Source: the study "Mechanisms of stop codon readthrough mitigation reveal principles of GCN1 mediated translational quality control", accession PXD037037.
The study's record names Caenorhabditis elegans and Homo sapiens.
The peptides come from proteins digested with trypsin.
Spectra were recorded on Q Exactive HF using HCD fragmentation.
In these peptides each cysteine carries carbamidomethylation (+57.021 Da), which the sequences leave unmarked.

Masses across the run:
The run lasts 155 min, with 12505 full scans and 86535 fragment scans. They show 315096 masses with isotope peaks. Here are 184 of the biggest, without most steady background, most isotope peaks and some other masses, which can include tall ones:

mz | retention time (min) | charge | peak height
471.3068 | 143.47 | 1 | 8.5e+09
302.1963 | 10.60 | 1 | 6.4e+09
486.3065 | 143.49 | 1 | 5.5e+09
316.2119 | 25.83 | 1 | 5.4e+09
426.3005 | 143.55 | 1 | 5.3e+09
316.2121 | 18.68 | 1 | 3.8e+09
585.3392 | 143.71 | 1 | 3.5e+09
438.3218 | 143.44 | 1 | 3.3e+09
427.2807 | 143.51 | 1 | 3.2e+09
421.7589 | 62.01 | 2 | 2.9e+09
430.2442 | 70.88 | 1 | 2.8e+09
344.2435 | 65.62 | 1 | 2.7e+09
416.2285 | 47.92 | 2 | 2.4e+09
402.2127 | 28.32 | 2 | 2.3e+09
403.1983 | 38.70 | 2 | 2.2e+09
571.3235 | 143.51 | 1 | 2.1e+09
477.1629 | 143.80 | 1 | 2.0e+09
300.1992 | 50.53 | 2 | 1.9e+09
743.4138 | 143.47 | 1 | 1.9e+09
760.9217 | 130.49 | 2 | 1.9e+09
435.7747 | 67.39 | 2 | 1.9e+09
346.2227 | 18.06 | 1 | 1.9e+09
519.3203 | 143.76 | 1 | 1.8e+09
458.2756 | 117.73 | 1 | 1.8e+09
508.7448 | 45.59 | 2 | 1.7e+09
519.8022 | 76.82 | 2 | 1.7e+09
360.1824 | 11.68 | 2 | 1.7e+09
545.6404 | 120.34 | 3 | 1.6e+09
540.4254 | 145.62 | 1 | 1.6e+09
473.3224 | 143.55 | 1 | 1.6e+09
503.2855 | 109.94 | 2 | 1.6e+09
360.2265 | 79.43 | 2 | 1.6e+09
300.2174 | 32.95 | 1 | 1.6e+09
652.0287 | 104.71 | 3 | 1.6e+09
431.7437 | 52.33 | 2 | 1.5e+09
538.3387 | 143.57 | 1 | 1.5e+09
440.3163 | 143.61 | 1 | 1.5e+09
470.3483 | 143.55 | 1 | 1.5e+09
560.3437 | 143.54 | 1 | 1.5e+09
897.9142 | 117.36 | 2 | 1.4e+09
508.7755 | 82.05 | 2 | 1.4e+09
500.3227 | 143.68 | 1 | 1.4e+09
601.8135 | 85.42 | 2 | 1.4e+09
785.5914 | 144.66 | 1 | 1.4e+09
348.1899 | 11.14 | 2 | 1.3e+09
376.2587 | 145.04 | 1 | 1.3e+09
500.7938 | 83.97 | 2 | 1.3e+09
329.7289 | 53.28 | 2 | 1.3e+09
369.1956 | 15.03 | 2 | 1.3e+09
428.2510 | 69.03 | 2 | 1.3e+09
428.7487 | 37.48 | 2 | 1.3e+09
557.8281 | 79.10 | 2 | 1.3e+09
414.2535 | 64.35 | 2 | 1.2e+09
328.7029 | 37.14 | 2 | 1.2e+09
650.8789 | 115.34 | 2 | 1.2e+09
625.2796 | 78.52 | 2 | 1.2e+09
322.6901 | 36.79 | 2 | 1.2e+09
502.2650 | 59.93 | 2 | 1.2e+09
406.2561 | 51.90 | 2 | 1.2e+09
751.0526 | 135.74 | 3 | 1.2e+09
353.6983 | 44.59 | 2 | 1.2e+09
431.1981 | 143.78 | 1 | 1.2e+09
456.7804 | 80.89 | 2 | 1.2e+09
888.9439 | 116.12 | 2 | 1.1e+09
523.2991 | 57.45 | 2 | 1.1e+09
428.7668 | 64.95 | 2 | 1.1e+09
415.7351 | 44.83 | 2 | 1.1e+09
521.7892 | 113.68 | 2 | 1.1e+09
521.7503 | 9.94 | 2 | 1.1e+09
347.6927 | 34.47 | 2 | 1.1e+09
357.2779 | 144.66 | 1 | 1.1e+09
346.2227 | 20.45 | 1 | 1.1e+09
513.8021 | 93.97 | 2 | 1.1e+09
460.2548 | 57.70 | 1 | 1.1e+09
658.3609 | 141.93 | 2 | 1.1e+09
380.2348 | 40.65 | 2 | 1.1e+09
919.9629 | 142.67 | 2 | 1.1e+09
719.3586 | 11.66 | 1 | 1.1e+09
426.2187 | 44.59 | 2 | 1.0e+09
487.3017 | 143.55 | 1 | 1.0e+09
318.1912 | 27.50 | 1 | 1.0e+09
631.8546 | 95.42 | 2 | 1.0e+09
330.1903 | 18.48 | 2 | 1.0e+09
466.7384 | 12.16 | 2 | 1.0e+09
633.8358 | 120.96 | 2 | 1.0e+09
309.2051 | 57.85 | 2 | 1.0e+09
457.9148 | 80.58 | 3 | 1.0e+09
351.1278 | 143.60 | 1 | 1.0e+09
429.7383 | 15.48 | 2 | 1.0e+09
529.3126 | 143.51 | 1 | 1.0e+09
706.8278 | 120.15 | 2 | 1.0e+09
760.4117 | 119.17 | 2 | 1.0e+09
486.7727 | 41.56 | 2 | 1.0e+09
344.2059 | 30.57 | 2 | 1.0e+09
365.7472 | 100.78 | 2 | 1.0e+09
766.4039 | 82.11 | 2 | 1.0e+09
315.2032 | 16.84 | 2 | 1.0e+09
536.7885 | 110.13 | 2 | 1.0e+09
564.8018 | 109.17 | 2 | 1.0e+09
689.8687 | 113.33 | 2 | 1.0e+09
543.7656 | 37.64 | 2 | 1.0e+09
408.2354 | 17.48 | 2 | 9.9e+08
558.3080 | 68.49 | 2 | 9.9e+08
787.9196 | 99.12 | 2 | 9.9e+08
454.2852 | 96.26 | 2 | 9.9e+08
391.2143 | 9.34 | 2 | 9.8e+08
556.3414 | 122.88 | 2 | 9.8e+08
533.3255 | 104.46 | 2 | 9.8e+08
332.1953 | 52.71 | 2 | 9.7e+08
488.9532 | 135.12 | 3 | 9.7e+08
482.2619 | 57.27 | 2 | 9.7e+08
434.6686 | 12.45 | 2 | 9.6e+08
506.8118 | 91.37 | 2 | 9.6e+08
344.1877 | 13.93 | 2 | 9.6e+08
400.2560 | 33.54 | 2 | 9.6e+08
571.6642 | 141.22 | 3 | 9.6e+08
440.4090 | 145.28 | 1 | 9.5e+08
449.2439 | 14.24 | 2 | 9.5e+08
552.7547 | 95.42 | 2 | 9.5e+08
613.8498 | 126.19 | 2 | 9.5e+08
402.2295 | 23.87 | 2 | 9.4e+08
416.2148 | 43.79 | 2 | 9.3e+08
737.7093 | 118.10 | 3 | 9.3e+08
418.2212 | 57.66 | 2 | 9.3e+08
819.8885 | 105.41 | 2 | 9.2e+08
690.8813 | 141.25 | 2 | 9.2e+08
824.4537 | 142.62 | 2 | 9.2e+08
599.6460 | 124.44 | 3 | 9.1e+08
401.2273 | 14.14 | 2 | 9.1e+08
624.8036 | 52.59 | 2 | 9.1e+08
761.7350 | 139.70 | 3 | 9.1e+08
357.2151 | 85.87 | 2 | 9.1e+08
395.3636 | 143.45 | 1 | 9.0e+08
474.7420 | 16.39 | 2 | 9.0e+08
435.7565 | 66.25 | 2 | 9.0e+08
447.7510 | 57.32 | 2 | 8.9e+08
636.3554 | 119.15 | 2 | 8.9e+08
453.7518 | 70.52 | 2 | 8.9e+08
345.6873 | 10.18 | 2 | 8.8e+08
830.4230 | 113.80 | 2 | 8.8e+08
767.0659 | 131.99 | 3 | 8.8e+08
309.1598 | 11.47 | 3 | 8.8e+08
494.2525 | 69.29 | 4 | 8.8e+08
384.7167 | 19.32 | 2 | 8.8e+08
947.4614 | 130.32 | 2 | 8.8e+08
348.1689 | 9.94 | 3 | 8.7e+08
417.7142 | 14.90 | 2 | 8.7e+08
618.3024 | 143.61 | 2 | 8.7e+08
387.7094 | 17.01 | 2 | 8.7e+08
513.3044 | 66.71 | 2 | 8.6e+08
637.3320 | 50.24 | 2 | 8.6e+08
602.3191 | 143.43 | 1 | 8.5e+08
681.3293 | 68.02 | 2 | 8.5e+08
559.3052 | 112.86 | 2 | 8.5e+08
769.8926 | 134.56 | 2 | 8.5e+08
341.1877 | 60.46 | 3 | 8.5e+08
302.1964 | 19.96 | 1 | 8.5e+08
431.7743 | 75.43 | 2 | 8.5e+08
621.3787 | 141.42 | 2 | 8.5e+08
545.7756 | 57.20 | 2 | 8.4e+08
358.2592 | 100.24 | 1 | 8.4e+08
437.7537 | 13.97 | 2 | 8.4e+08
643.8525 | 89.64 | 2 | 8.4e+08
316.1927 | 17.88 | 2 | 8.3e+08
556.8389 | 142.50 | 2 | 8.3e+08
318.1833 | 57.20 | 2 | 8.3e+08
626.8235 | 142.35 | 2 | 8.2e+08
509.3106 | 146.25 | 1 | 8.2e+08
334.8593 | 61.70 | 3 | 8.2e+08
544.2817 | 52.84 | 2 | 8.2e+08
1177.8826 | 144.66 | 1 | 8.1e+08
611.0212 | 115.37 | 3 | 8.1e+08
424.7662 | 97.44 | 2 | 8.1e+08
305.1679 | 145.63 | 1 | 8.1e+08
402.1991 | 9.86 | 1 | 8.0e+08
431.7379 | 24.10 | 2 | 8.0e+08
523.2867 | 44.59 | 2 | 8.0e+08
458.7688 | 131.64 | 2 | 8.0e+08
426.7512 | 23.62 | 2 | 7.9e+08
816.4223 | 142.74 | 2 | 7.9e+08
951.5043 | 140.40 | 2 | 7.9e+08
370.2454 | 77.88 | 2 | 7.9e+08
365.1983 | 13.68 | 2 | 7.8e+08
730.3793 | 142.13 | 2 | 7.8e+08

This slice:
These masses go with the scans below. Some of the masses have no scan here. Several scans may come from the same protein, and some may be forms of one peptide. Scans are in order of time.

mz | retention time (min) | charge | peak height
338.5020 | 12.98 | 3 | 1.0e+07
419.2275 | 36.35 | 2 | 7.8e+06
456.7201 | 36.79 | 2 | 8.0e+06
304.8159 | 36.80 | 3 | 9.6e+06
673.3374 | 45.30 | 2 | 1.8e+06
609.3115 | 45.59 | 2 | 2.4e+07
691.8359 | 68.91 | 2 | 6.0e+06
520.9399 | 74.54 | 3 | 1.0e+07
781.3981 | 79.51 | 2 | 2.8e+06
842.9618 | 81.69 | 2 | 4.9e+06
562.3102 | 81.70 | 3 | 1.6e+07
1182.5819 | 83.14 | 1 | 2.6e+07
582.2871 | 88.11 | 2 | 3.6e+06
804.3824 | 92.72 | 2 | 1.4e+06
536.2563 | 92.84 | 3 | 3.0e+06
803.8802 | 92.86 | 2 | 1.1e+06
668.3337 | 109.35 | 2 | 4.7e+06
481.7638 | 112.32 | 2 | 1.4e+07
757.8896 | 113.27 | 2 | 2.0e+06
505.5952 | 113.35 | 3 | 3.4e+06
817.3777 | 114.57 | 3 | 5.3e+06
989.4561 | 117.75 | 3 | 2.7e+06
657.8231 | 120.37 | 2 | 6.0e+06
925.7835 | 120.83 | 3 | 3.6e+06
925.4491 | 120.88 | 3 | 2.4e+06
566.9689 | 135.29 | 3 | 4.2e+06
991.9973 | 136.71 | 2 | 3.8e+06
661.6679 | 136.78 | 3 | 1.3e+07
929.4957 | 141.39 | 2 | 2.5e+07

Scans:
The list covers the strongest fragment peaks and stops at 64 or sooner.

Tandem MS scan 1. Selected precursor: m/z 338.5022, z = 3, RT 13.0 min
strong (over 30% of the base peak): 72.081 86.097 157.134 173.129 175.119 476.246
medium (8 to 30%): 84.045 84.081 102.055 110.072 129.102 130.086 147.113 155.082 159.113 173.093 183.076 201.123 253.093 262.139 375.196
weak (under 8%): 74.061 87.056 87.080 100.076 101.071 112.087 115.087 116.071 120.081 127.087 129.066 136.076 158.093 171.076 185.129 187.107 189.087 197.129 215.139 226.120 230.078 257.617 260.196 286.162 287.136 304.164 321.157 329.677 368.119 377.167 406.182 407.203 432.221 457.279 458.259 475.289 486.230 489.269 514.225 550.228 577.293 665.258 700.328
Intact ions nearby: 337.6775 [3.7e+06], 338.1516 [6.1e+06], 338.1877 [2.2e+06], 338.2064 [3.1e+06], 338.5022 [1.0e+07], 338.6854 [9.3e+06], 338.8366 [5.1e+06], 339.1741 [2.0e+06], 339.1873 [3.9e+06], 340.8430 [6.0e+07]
Call: AIESVHDDK, moderate
Fragment ions: y1 at 147.11; y1 2+ at 74.06; y2 at 262.14; y3 at 377.17; y3 2+ at 189.09; y4 at 514.23; y4 2+ at 257.62; y6 at 700.33; b2 at 185.13; y1-H2O at 129.10; y1-NH3 at 130.09; y7-H2O 2+ at 406.18; a2 at 157.13; HDD internal at 368.12; Imm-V at 72.08; Imm-E-H2O at 84.05; Imm-K-NH3 at 84.08; Imm-L/I at 86.10; Imm-E at 102.06; Imm-H at 110.07

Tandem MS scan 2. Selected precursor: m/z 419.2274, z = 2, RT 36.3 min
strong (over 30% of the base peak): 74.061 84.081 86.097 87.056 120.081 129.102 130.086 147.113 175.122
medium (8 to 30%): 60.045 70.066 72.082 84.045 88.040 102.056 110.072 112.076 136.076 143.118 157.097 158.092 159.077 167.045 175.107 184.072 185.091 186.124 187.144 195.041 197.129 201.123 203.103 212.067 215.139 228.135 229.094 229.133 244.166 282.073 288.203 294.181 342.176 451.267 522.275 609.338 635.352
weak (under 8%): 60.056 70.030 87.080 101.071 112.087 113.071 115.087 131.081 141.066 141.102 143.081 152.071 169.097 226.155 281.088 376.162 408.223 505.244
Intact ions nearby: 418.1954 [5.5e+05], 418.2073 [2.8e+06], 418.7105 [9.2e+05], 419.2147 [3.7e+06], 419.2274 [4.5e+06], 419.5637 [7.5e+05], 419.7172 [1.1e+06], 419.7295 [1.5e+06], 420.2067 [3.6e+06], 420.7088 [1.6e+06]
Call: TTLNNFK, very high
Fragment ions: y1 at 147.11; y2 at 294.18; y3 at 408.22; y5 at 635.35; b2 at 203.10; y1-H2O at 129.10; y1-NH3 at 130.09; y4-NH3 at 505.24; b2-H2O at 185.09; a1 at 74.06; a2 at 175.11; LNN internal at 342.18; NNF internal at 376.16; Imm-K-NH3 at 84.08; Imm-L/I at 86.10; Imm-N at 87.06; Imm-F at 120.08

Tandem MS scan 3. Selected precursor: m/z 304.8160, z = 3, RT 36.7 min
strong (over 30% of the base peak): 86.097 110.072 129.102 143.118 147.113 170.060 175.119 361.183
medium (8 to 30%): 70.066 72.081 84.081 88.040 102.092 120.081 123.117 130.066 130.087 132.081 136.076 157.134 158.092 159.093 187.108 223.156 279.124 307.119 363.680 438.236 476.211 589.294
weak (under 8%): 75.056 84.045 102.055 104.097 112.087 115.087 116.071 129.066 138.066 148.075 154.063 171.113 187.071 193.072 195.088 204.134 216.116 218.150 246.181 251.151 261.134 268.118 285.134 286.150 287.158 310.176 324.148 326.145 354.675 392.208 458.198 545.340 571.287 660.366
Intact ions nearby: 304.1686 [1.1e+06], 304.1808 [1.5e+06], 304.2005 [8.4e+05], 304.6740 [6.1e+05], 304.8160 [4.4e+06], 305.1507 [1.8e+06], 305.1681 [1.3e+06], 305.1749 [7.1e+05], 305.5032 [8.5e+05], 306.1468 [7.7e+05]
Call: WHLDGER, very high
Fragment ions: y1 at 175.12; y3 at 361.18; y4 at 476.21; y5 at 589.29; y6 2+ at 363.68; b2 at 324.15; y1-NH3 at 158.09; y2-H2O at 286.15; y4-H2O at 458.20; y5-H2O at 571.29; y6-H2O 2+ at 354.68; Imm-E-H2O at 84.05; Imm-L/I at 86.10; Imm-D at 88.04; Imm-E at 102.06; Imm-H at 110.07; Imm-R-NH3 at 112.09; Imm-W at 159.09

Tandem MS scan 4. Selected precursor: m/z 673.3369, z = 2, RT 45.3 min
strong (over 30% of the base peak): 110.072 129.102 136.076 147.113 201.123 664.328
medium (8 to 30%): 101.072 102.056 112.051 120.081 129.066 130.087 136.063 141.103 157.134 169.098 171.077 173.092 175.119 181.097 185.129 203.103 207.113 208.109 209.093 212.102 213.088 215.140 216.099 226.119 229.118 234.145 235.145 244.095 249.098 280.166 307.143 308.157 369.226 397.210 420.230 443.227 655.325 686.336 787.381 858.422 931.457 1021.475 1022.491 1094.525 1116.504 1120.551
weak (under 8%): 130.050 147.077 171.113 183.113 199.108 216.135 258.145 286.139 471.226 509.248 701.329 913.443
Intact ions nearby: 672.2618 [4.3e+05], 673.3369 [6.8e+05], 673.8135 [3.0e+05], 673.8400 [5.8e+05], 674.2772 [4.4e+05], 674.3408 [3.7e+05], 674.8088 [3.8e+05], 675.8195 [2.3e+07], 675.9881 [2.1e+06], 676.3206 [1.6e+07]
Call: QPVYATTSTYSK, very high
Fragment ions: y1 at 147.11; y2 at 234.15; y3 at 397.21; y6 at 686.34; y7 at 787.38; y8 at 858.42; y9 at 1021.48; y10 at 1120.55; b2 at 226.12; y1-H2O at 129.10; y1-NH3 at 130.09; y2-H2O at 216.14; b2-H2O at 208.11; b2-NH3 at 209.09; b3-NH3 at 308.16; b4-NH3 at 471.23; b9-H2O at 931.46; b10-H2O at 1094.53; a1 at 101.07; precursor-H2O 2+ at 664.33; AT internal at 173.09; TT internal at 203.10; Imm-Y at 136.08

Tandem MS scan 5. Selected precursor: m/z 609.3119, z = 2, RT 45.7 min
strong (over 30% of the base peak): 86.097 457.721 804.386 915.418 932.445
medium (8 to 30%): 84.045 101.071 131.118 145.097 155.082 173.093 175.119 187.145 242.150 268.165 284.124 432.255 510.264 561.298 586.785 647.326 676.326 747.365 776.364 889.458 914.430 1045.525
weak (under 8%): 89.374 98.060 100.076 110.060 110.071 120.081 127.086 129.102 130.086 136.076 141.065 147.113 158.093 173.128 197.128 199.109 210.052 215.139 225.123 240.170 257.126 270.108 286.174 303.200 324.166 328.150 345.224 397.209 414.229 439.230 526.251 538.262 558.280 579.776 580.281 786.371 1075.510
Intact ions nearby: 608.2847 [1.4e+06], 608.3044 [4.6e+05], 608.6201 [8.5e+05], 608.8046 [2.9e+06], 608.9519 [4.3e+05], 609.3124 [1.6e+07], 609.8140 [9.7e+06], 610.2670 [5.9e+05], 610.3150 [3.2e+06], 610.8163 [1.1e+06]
Call: ATIQGADESGLR, very high
Fragment ions: y1 at 175.12; y3 at 345.22; y4 at 432.26; y5 at 561.30; y6 at 676.33; y7 at 747.37; y8 at 804.39; y9 at 932.45; y10 at 1045.53; b2 at 173.09; b3 at 286.17; b4 at 414.23; b8 at 786.37; y1-NH3 at 158.09; y9-H2O at 914.43; y9-NH3 at 915.42; y9-H2O 2+ at 457.72; b2-H2O at 155.08; b3-H2O at 268.17; b4-NH3 at 397.21; a2 at 145.10; TI-CO internal at 187.15; TI-H2O internal at 197.13; TI internal at 215.14; IQ internal at 242.15; QGA internal at 257.13; Imm-E-H2O at 84.05; Imm-L/I at 86.10; Imm-Q at 101.07

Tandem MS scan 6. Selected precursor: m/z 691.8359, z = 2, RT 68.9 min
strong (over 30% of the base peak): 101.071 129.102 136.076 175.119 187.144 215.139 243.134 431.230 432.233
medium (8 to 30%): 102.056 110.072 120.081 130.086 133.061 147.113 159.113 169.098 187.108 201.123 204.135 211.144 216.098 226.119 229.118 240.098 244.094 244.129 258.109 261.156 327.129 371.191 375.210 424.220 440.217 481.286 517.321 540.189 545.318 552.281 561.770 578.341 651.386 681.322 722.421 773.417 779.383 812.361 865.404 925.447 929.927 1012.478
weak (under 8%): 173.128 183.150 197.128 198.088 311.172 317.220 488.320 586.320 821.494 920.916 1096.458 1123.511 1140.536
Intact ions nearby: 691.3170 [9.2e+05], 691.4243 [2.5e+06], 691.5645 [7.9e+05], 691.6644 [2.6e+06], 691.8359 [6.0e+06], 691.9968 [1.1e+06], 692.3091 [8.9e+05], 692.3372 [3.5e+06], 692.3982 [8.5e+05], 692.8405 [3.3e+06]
Call: IEQSLMEGAYNK, very high
Fragment ions: y1 at 147.11; y2 at 261.16; y3 at 424.22; y5 at 552.28; y6 at 681.32; y7 at 812.36; y8 at 925.45; y9 at 1012.48; y10 at 1140.54; b2 at 243.13; b3 at 371.19; y1-H2O at 129.10; y1-NH3 at 130.09; y2-NH3 at 244.13; y10-NH3 at 1123.51; y10-H2O 2+ at 561.77; b4-H2O at 440.22; a2 at 215.14; EGA-H2O internal at 240.10; EGA internal at 258.11; Imm-Q at 101.07; Imm-E at 102.06; Imm-Y at 136.08

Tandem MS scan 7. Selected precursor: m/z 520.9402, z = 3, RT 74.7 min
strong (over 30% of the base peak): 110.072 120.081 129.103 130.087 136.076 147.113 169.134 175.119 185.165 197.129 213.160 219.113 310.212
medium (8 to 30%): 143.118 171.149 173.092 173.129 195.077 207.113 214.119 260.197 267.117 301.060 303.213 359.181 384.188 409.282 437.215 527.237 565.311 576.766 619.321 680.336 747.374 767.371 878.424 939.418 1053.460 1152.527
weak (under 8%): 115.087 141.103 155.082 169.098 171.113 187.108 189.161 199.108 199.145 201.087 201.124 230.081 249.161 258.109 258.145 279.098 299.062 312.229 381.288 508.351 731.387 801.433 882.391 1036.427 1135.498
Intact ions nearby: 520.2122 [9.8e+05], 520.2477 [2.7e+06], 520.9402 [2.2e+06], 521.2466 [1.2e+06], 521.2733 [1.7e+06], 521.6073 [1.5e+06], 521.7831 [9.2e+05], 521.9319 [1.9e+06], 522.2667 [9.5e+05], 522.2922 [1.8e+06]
Call: PVIVVNGDSDFDRK, very high
Fragment ions: y1 at 147.11; y2 at 303.21; y4 at 565.31; y5 at 680.34; y6 at 767.37; y6 2+ at 384.19; y7 at 882.39; y8 at 939.42; y9 at 1053.46; y9 2+ at 527.24; y10 at 1152.53; y10 2+ at 576.77; b2 at 197.13; b3 at 310.21; b4 at 409.28; b5 at 508.35; y1-H2O at 129.10; y1-NH3 at 130.09; y9-NH3 at 1036.43; y10-NH3 at 1135.50; a2 at 169.13; a4 at 381.29; VV-CO internal at 171.15; VI-CO internal at 185.17; VV internal at 199.15; VI internal at 213.16; VN internal at 214.12; VIV internal at 312.23; Imm-F at 120.08

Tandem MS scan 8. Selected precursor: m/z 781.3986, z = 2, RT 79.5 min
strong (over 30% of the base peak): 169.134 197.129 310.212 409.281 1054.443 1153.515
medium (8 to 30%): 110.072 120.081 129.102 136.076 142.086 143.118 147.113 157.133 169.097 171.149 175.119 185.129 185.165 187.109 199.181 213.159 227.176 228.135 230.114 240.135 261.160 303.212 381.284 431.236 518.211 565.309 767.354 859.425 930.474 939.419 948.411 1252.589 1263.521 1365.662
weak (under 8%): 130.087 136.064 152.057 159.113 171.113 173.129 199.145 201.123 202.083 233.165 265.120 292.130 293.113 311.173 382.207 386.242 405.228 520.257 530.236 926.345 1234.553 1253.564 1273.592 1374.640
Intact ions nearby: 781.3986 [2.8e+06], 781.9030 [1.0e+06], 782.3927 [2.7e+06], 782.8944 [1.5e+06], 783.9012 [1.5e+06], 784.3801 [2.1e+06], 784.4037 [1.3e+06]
Compared with scan 7, the neutral mass is about 0.98 Da heavier. Shared peaks include scan 7's b2, b3, b4, y1, y2, y4 and y8. Shifted by that mass: scan 7's y9 to 1054.44, y10 to 1153.52.
Call: PVIVVN(+0.98)GDSDFDRK, very high
Fragment ions: y1 at 147.11; y2 at 303.21; y4 at 565.31; y8 at 939.42; y9 at 1054.44; y10 at 1153.52; y11 at 1252.59; y12 at 1365.66; b2 at 197.13; b3 at 310.21; b4 at 409.28; y1-H2O at 129.10; y1-NH3 at 130.09; a2 at 169.13; a4 at 381.28; VV-CO internal at 171.15; VI-CO internal at 185.17; VV internal at 199.15; VI internal at 213.16; Imm-F at 120.08

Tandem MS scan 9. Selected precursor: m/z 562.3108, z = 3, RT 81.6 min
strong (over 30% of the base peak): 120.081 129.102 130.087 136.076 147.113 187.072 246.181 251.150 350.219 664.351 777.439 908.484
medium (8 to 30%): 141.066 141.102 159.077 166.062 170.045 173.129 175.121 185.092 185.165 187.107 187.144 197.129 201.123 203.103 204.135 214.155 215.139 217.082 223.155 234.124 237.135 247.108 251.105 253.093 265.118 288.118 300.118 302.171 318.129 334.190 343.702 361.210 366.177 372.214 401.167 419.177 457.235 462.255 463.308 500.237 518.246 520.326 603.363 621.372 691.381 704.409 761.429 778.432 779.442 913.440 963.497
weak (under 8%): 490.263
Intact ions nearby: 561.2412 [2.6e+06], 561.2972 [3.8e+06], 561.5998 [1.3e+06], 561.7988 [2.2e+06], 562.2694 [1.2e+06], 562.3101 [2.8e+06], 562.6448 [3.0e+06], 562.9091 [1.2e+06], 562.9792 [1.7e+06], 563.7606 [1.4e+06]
Call: IHVIGTTGEITTTDVK, very high
Fragment ions: y1 at 147.11; y2 at 246.18; y3 at 361.21; y4 at 462.26; y6 at 664.35; y7 at 777.44; y9 at 963.50; b2 at 251.15; b3 at 350.22; b5 at 520.33; b6 at 621.37; b8 at 779.44; b9 at 908.48; y1-H2O at 129.10; y1-NH3 at 130.09; b6-H2O at 603.36; b7-H2O at 704.41; b8-H2O at 761.43; a2 at 223.16; GT-H2O internal at 141.07; GT internal at 159.08; TT-H2O internal at 185.09; GE internal at 187.07; IT-CO internal at 187.14; IT-H2O internal at 197.13; TT internal at 203.10; IT internal at 215.14; TD internal at 217.08; HV internal at 237.14; TGE internal at 288.12; TTD-H2O internal at 300.12; TTD internal at 318.13; TTTD internal at 419.18

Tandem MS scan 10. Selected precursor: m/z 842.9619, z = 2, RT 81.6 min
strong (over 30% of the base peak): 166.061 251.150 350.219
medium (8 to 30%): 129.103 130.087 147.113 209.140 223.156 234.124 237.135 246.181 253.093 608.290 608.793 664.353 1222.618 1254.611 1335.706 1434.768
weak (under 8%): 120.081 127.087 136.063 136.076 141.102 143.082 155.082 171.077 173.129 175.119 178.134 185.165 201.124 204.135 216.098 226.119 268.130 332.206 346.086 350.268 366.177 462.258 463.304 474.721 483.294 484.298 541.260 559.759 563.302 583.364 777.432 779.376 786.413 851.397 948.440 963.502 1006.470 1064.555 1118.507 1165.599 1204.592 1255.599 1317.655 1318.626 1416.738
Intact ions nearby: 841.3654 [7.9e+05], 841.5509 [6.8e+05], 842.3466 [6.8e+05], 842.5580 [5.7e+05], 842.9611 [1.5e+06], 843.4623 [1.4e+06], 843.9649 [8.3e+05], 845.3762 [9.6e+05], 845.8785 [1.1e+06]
Same neutral mass as scan 9, at another charge and at about the same time. Recurring here: scan 9's b2, b3, y1, y2, y4, y6, y7 and y9.
Call: IHVIGTTGEITTTDVK, very high
Fragment ions: y1 at 147.11; y2 at 246.18; y4 at 462.26; y5 at 563.30; y6 at 664.35; y7 at 777.43; y9 at 963.50; y10 at 1064.56; y11 at 1165.60; y12 at 1222.62; y13 at 1335.71; y14 at 1434.77; y15 2+ at 786.41; b2 at 251.15; b3 at 350.22; b4 at 463.30; y1-H2O at 129.10; y1-NH3 at 130.09; y12-H2O at 1204.59; b3-H2O at 332.21; a2 at 223.16; HV-CO internal at 209.14; HV internal at 237.14

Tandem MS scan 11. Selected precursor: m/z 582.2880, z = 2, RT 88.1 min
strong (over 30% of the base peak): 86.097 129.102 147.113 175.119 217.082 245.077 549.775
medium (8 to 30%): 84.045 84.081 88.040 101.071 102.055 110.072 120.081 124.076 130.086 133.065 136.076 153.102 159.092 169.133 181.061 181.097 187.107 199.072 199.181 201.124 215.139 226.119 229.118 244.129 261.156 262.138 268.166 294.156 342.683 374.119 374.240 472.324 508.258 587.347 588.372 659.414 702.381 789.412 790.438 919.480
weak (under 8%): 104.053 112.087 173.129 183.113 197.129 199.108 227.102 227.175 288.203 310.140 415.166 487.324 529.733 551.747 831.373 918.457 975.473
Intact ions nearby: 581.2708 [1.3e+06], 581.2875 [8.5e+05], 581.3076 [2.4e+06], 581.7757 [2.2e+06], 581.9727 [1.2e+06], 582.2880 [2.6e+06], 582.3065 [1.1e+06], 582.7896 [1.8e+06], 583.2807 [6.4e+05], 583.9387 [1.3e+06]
Call: DEEMATLLNK, very high
Fragment ions: y1 at 147.11; y2 at 261.16; y3 at 374.24; y4 at 487.32; y5 at 588.37; y6 at 659.41; b2 at 245.08; b3 at 374.12; y1-H2O at 129.10; y1-NH3 at 130.09; y2-NH3 at 244.13; a1 at 88.04; a2 at 217.08; Imm-E-H2O at 84.05; Imm-K-NH3 at 84.08; Imm-L/I at 86.10; Imm-E at 102.06; Imm-M at 104.05

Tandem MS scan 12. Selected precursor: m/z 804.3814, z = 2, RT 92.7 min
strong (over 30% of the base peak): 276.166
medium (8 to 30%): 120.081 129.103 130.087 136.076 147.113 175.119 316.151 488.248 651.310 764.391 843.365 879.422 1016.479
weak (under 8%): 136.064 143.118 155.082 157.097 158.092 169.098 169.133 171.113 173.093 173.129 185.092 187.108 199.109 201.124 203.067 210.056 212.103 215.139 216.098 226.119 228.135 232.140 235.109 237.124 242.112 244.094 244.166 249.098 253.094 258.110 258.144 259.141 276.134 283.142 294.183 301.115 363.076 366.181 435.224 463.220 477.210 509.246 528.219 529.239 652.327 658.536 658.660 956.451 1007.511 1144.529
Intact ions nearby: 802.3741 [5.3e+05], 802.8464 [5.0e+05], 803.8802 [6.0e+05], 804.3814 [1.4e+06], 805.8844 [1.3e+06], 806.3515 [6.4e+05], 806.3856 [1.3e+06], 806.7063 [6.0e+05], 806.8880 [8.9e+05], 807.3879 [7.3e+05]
Call: SDLFQHDLYPDTR selected as M+1, very high
Fragment ions: y1 at 175.12; y2 at 276.17; y4 at 488.25; y5 at 651.31; y6 at 764.39; y7 at 879.42; y8 at 1016.48; y9 at 1144.53; b2 at 203.07; b3 at 316.15; b4 at 463.22; b7 at 843.37; b8 at 956.45; y1-NH3 at 158.09; y2-NH3 at 259.14; a4 at 435.22; HD internal at 253.09; FQ internal at 276.13; FQHD internal at 528.22; HDLY internal at 529.24; Imm-F at 120.08; Imm-Y at 136.08

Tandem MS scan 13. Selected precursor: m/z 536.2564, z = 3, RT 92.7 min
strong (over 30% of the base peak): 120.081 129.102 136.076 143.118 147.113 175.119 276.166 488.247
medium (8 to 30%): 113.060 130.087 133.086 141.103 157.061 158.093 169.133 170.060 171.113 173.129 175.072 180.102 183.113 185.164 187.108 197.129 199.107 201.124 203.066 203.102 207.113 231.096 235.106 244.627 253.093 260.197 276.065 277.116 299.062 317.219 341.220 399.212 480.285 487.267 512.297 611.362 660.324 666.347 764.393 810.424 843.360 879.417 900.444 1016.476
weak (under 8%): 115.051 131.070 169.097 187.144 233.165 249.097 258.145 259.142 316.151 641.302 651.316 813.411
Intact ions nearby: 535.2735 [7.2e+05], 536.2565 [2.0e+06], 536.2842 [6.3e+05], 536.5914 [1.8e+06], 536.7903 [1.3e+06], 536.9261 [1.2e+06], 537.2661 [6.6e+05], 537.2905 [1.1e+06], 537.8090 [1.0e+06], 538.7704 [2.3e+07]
Call: SDLFQHDLYPDTR, very high
Fragment ions: y1 at 175.12; y2 at 276.17; y4 at 488.25; y4 2+ at 244.63; y5 at 651.32; y6 at 764.39; y7 at 879.42; y8 at 1016.48; b2 at 203.07; b3 at 316.15; b7 at 843.36; y1-NH3 at 158.09; y2-NH3 at 259.14; a2 at 175.07; HD internal at 253.09; Imm-F at 120.08; Imm-Y at 136.08

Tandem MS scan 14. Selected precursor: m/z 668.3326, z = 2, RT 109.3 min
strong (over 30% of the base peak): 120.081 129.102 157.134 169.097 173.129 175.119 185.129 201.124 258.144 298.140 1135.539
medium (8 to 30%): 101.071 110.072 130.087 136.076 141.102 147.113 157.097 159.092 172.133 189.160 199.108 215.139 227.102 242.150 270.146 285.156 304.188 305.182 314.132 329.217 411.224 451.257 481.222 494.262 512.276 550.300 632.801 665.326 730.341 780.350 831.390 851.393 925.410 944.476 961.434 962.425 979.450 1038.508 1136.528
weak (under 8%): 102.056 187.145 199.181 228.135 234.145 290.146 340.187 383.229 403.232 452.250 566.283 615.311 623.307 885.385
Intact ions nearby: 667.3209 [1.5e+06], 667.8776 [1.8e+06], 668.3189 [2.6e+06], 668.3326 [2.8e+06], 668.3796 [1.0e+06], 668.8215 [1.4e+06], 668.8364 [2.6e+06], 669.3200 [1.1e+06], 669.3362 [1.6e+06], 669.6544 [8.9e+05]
Call: SIGVQADDFLDR, very high
Fragment ions: y1 at 175.12; y2 at 290.15; y3 at 403.23; y4 at 550.30; y5 at 665.33; y6 at 780.35; y7 at 851.39; y8 at 979.45; y10 at 1135.54; b2 at 201.12; b3 at 258.14; y8-H2O at 961.43; y8-NH3 at 962.43; y8-H2O 2+ at 481.22; a2 at 173.13; GVQ internal at 285.16; Imm-Q at 101.07; Imm-F at 120.08

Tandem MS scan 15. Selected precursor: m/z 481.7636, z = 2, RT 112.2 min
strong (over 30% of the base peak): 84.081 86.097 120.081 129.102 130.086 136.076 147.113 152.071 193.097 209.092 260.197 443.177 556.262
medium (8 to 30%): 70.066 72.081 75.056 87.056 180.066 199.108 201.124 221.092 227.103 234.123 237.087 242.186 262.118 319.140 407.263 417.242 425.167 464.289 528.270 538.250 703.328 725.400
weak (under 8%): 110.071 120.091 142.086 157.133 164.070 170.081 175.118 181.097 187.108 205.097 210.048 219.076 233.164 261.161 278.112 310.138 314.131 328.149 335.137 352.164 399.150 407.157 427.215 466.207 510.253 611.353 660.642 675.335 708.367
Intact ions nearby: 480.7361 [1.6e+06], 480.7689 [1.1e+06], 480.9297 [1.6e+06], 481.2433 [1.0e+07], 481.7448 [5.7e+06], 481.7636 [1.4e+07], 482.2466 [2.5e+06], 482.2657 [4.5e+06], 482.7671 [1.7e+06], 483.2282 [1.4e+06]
Call: ETDPLFLK, low
Fragment ions: y1 at 147.11; y2 at 260.20; y3 at 407.26; y7 2+ at 417.24; b4 at 443.18; b5 at 556.26; b6 at 703.33; y1-H2O at 129.10; y1-NH3 at 130.09; y2-H2O at 242.19; b4-H2O at 425.17; b5-H2O at 538.25; a5 at 528.27; a6 at 675.34; LF-CO internal at 233.16; LF internal at 261.16; Imm-P at 70.07; Imm-K-NH3 at 84.08; Imm-L/I at 86.10; Imm-F at 120.08

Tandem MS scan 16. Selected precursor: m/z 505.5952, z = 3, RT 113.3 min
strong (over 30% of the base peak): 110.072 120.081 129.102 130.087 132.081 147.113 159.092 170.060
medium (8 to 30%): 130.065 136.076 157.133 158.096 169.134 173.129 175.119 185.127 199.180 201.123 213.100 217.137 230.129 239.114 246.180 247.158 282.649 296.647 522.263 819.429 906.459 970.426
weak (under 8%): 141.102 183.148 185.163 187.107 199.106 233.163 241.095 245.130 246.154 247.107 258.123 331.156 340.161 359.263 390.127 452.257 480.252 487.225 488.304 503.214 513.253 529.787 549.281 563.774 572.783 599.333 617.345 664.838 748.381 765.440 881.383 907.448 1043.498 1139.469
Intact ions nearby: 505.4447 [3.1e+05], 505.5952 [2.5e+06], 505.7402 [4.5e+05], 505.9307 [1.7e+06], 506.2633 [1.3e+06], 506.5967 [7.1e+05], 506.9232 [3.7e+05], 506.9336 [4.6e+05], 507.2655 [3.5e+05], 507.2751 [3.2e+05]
Call: WALTHSAMEELVK, very high
Fragment ions: y1 at 147.11; y2 at 246.18; y3 at 359.26; y4 at 488.30; y5 at 617.35; y6 at 748.38; y7 at 819.43; y8 at 906.46; y9 at 1043.50; y9 2+ at 522.26; y10 2+ at 572.78; y12 2+ at 664.84; b2 at 258.12; y1-H2O at 129.10; y1-NH3 at 130.09; y5-H2O at 599.33; y9-H2O 2+ at 513.25; y10-H2O 2+ at 563.77; a2 at 230.13; MEE internal at 390.13; MEEL internal at 503.21; Imm-H at 110.07; Imm-W at 159.09

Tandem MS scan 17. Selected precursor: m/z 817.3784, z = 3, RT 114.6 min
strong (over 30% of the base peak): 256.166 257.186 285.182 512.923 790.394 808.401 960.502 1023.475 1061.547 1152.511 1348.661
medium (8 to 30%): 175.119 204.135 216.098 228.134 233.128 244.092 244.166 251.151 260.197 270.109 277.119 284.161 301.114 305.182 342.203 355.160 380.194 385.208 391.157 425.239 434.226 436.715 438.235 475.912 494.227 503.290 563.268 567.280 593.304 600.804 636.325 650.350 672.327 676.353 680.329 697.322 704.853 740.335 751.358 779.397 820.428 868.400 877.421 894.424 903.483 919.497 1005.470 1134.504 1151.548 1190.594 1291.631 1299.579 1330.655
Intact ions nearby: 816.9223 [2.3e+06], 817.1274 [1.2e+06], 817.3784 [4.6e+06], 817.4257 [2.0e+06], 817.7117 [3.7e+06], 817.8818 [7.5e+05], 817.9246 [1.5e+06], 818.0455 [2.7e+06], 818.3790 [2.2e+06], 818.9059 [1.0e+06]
Call: (+42.01)-AGITAHSQSQQFEEDEFNEIK, very high
Fragment ions: y2 at 260.20; y4 at 503.29; y5 at 650.35; y6 at 779.40; y7 at 894.42; y9 at 1152.51; y10 at 1299.58; b3 at 284.16; b4 at 385.21; b6 at 593.30; b7 at 680.33; b8 at 808.40; b10 at 1023.48; b11 at 1151.55; b5-H2O at 438.24; b8-H2O at 790.39; b9-H2O at 877.42; b10-H2O at 1005.47; b11-NH3 at 1134.50; b11-H2O 2+ at 567.28; a3 at 256.17

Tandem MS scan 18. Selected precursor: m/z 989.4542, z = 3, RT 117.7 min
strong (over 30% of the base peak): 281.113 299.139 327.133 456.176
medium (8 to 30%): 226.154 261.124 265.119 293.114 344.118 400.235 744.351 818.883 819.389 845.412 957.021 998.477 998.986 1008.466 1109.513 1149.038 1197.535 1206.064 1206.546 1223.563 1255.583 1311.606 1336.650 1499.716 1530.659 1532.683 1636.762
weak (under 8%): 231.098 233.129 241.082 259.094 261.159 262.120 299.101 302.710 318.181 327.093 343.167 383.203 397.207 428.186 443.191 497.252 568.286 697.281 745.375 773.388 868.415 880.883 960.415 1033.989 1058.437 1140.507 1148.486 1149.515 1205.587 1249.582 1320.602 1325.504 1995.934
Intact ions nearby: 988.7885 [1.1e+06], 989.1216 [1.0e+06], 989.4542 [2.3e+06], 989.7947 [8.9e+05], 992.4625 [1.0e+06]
Call: YYEVNN(+0.98)DAPYVHYINTYTTNEPQR selected as M+1, low / YYEVN(+0.98)NDAPYVHYINTYTTNEPQR selected as M+1, very low / YYEVNNDAPYVHYINTYTTNEPQR selected as M+2, very low
A deamidated peptide is hard to tell from a heavier isotope of the unmodified one.
Fragment ions, taking the likeliest candidate: y3 at 400.24; y6 at 744.35; y7 at 845.41; y8 at 1008.47; y9 at 1109.51; y10 at 1223.56; y11 at 1336.65; y12 at 1499.72; y13 at 1636.76; y13 2+ at 818.88; y14 2+ at 868.42; y16 at 1995.93; y16 2+ at 998.48; y17 2+ at 1033.99; y19 2+ at 1149.04; y20 2+ at 1206.06; y21 2+ at 1255.58; b2 at 327.13; b3 at 456.18; y3-NH3 at 383.20; y10-NH3 at 1206.55; y19-NH3 2+ at 1140.51; y20-NH3 2+ at 1197.54; y22-NH3 2+ at 1311.61; a2 at 299.14; a3 at 428.19; PY-CO internal at 233.13; PY internal at 261.12; TY internal at 265.12; YE internal at 293.11; PYVH internal at 497.25; y13 2+ M+1 at 819.39; y16 2+ M+1 at 998.99

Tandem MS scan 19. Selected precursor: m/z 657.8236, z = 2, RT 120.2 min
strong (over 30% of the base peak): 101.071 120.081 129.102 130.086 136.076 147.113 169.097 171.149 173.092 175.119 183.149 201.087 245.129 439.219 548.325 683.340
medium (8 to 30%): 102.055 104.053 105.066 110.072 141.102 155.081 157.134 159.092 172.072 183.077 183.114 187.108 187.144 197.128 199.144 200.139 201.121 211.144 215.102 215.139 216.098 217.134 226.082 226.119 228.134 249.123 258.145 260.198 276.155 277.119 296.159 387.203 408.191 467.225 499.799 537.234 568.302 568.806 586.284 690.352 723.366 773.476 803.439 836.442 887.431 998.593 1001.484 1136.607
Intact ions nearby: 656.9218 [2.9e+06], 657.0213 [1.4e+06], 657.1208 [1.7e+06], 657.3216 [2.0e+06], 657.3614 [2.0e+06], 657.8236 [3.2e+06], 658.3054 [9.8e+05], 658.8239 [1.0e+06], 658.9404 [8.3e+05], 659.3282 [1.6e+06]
Call: EALNGFPFYEK, very high
Fragment ions: y1 at 147.11; y2 at 276.16; y3 at 439.22; y4 at 586.28; y5 at 683.34; y7 at 887.43; b2 at 201.09; y1-H2O at 129.10; y1-NH3 at 130.09; y2-H2O at 258.15; b2-H2O at 183.08; b3-H2O at 296.16; b5-H2O at 467.23; a1 at 102.06; a2 at 173.09; NG internal at 172.07; LN-CO internal at 200.14; FP-CO internal at 217.13; LN internal at 228.13; FP internal at 245.13; PFY internal at 408.19; PFYE internal at 537.23; Imm-F at 120.08; Imm-Y at 136.08

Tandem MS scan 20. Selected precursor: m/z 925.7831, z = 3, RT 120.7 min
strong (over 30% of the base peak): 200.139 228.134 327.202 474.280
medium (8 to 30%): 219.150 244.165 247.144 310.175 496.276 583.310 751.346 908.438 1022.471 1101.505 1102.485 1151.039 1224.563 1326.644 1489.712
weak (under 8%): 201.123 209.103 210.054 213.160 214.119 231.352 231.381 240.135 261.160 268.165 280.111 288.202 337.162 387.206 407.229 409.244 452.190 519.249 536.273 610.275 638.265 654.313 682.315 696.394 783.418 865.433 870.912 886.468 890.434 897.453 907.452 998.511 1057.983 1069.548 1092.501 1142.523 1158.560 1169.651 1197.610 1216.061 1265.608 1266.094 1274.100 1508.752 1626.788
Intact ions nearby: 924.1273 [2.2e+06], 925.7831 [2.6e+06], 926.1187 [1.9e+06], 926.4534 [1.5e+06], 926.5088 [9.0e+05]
Call: NIVFVSATSDNHYEQATNSISSVYK selected as M+1, very high
Fragment ions: y2 at 310.18; y3 at 409.24; y4 at 496.28; y5 at 583.31; y6 at 696.39; y7 at 783.42; y8 at 897.45; y9 at 998.51; y10 at 1069.55; y11 at 1197.61; y12 at 1326.64; y13 at 1489.71; y14 at 1626.79; y15 2+ at 870.91; y18 2+ at 1022.47; y19 2+ at 1057.98; y20 2+ at 1101.51; y21 2+ at 1151.04; y22 2+ at 1224.56; y23 2+ at 1274.10; b2 at 228.13; b3 at 327.20; y20-H2O 2+ at 1092.50; y21-NH3 2+ at 1142.52; y22-NH3 2+ at 1216.06; y23-NH3 2+ at 1265.61; a2 at 200.14; SI internal at 201.12; IV internal at 213.16; VF-CO internal at 219.15; VF internal at 247.14

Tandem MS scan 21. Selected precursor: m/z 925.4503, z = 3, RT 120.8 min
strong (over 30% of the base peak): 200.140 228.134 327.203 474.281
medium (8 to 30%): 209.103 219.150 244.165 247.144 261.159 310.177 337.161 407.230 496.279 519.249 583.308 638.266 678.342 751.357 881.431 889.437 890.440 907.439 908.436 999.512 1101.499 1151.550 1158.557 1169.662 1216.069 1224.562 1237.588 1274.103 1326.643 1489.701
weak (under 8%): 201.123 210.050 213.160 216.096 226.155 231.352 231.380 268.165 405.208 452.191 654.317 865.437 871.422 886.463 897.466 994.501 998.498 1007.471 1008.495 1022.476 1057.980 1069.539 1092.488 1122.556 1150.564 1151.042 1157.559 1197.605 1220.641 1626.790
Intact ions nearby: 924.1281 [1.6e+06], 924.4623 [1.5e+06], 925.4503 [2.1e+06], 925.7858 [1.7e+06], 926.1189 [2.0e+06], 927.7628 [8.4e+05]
Call: NIVFVSATSDNHYEQATNSISSVYK, very high
Fragment ions: y2 at 310.18; y4 at 496.28; y5 at 583.31; y8 at 897.47; y9 at 998.50; y10 at 1069.54; y11 at 1197.61; y12 at 1326.64; y13 at 1489.70; y14 at 1626.79; y18 2+ at 1022.48; y19 2+ at 1057.98; y20 2+ at 1101.50; y21 2+ at 1151.04; y22 2+ at 1224.56; y23 2+ at 1274.10; b2 at 228.13; b3 at 327.20; y20-H2O 2+ at 1092.49; y22-NH3 2+ at 1216.07; a2 at 200.14; SI internal at 201.12; IV internal at 213.16; TN internal at 216.10; VF-CO internal at 219.15; VF internal at 247.14

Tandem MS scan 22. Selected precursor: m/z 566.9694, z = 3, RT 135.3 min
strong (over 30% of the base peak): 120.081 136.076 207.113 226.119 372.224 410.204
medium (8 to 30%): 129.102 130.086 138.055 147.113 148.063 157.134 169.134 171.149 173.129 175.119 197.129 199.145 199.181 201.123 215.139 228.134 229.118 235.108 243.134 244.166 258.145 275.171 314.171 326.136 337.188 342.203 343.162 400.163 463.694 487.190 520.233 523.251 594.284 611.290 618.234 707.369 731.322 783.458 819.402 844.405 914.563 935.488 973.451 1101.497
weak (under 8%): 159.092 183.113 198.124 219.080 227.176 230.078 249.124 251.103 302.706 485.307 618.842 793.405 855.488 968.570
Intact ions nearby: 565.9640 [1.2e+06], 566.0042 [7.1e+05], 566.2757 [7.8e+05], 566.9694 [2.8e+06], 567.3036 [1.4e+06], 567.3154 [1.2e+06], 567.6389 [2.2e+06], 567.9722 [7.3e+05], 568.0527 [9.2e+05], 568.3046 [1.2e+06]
Call: LSDFHMLLEQIPQK, very high
Fragment ions: y1 at 147.11; y2 at 275.17; y3 at 372.22; y4 at 485.31; y7 at 855.49; y8 at 968.57; y10 2+ at 618.84; y13 2+ at 793.41; b2 at 201.12; b6 at 731.32; b7 at 844.41; y1-H2O at 129.10; y1-NH3 at 130.09; y2-NH3 at 258.15; b2-H2O at 183.11; a2 at 173.13; DFH internal at 400.16; SDFH internal at 487.19; Imm-F at 120.08

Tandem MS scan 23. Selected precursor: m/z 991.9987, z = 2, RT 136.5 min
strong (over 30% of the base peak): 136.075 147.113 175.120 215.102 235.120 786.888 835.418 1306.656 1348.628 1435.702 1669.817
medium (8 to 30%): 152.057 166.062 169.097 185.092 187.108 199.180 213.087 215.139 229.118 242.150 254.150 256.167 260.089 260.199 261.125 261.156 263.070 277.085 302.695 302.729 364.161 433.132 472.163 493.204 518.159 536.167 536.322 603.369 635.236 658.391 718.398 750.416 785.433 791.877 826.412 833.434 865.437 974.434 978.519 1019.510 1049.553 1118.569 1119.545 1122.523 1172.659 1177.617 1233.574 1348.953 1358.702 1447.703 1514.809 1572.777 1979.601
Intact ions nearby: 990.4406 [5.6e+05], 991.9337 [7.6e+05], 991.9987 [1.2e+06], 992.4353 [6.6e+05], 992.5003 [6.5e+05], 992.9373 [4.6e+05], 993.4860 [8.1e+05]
Call: DVVPHEEQALDVDTIFR, very high
Fragment ions: y1 at 175.12; y4 at 536.32; y6 at 750.42; y7 at 865.44; y8 at 978.52; y9 at 1049.55; y10 at 1177.62; y11 at 1306.66; y12 at 1435.70; y13 at 1572.78; y13 2+ at 786.89; y14 at 1669.82; y14 2+ at 835.42; b2 at 215.10; b10 at 1118.57; b11 at 1233.57; y14-H2O 2+ at 826.41; a2 at 187.11; TI internal at 215.14; LD internal at 229.12; PH internal at 235.12; PHE internal at 364.16; PHEE internal at 493.20

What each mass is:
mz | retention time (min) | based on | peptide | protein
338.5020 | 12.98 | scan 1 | AIESVHDDK (uncertain) | Chondroitin proteoglycan 4 domain-containing protein (Q19536), if the peptide is right
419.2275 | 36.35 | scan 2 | TTLNNFK | rnp-2
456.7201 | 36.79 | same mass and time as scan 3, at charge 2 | WHLDGER | rpn-12
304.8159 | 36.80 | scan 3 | WHLDGER | rpn-12
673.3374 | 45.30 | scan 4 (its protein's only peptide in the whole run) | QPVYATTSTYSK | wapl-1 (rests on one peptide)
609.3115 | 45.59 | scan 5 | ATIQGADESGLR | Thioredoxin domain-containing protein (Q9N357)
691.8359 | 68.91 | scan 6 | IEQSLMEGAYNK | rpn-12
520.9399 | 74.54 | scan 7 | PVIVVNGDSDFDRK | Thioredoxin domain-containing protein (Q9N357)
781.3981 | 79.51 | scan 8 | PVIVVN(+0.98)GDSDFDRK | Thioredoxin domain-containing protein (Q9N357)
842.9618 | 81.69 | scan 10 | IHVIGTTGEITTTDVK | pigt-1
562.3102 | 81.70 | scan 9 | IHVIGTTGEITTTDVK | pigt-1
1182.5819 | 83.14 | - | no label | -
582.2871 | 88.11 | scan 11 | DEEMATLLNK | fars-3
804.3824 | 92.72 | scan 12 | SDLFQHDLYPDTR selected as M+1 | cor-1
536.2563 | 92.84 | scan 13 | SDLFQHDLYPDTR | cor-1
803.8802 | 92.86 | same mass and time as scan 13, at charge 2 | SDLFQHDLYPDTR | cor-1
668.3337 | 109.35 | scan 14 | SIGVQADDFLDR | lin-66
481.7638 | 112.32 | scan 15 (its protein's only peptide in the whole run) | ETDPLFLK (uncertain) | che-2, if the peptide is right (rests on one peptide)
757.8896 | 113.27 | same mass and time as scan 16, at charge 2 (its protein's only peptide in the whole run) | WALTHSAMEELVK | pigs-1 (rests on one peptide)
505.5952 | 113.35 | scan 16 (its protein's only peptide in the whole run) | WALTHSAMEELVK | pigs-1 (rests on one peptide)
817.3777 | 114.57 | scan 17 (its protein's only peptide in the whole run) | (+42.01)-AGITAHSQSQQFEEDEFNEIK | coa-5 (rests on one peptide)
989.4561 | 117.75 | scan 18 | YYEVNN(+0.98)DAPYVHYINTYTTNEPQR selected as M+1 (uncertain) | cor-1
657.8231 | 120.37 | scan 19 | EALNGFPFYEK | rnp-2
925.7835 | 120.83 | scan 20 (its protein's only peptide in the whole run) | NIVFVSATSDNHYEQATNSISSVYK selected as M+1 | C16D9.4 (rests on one peptide)
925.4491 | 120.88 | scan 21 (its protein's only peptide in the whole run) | NIVFVSATSDNHYEQATNSISSVYK | C16D9.4 (rests on one peptide)
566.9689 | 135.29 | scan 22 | LSDFHMLLEQIPQK | rpn-12
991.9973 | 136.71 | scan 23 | DVVPHEEQALDVDTIFR | Chondroitin proteoglycan 4 domain-containing protein (Q19536)
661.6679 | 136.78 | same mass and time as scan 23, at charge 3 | DVVPHEEQALDVDTIFR | Chondroitin proteoglycan 4 domain-containing protein (Q19536)
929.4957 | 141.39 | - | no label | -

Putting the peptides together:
- Scans 2 and 19: 2 peptides of RRM domain-containing protein (rnp-2, Q21322). These scans cover residues 68-78 and 186-192 of its 206 residues.
- Scans 3, 6 and 22: 3 peptides of 26S proteasome non-ATPase regulatory subunit 8 (rpn-12, Q23449). These scans cover residues 106-119, 133-144 and 209-215 of its 250 residues.
- Scans 5, 7 and 8: 2 peptides of Thioredoxin domain-containing protein (CELE_Y55F3AR.2, Q9N357). These scans cover residues 2-15 and 88-99 of its 254 residues.
- Scans 12, 13 and 18: 2 peptides of Coronin-like protein cor-1 (cor-1, Q21624). These scans cover residues 289-312 and 352-364 of its 607 residues.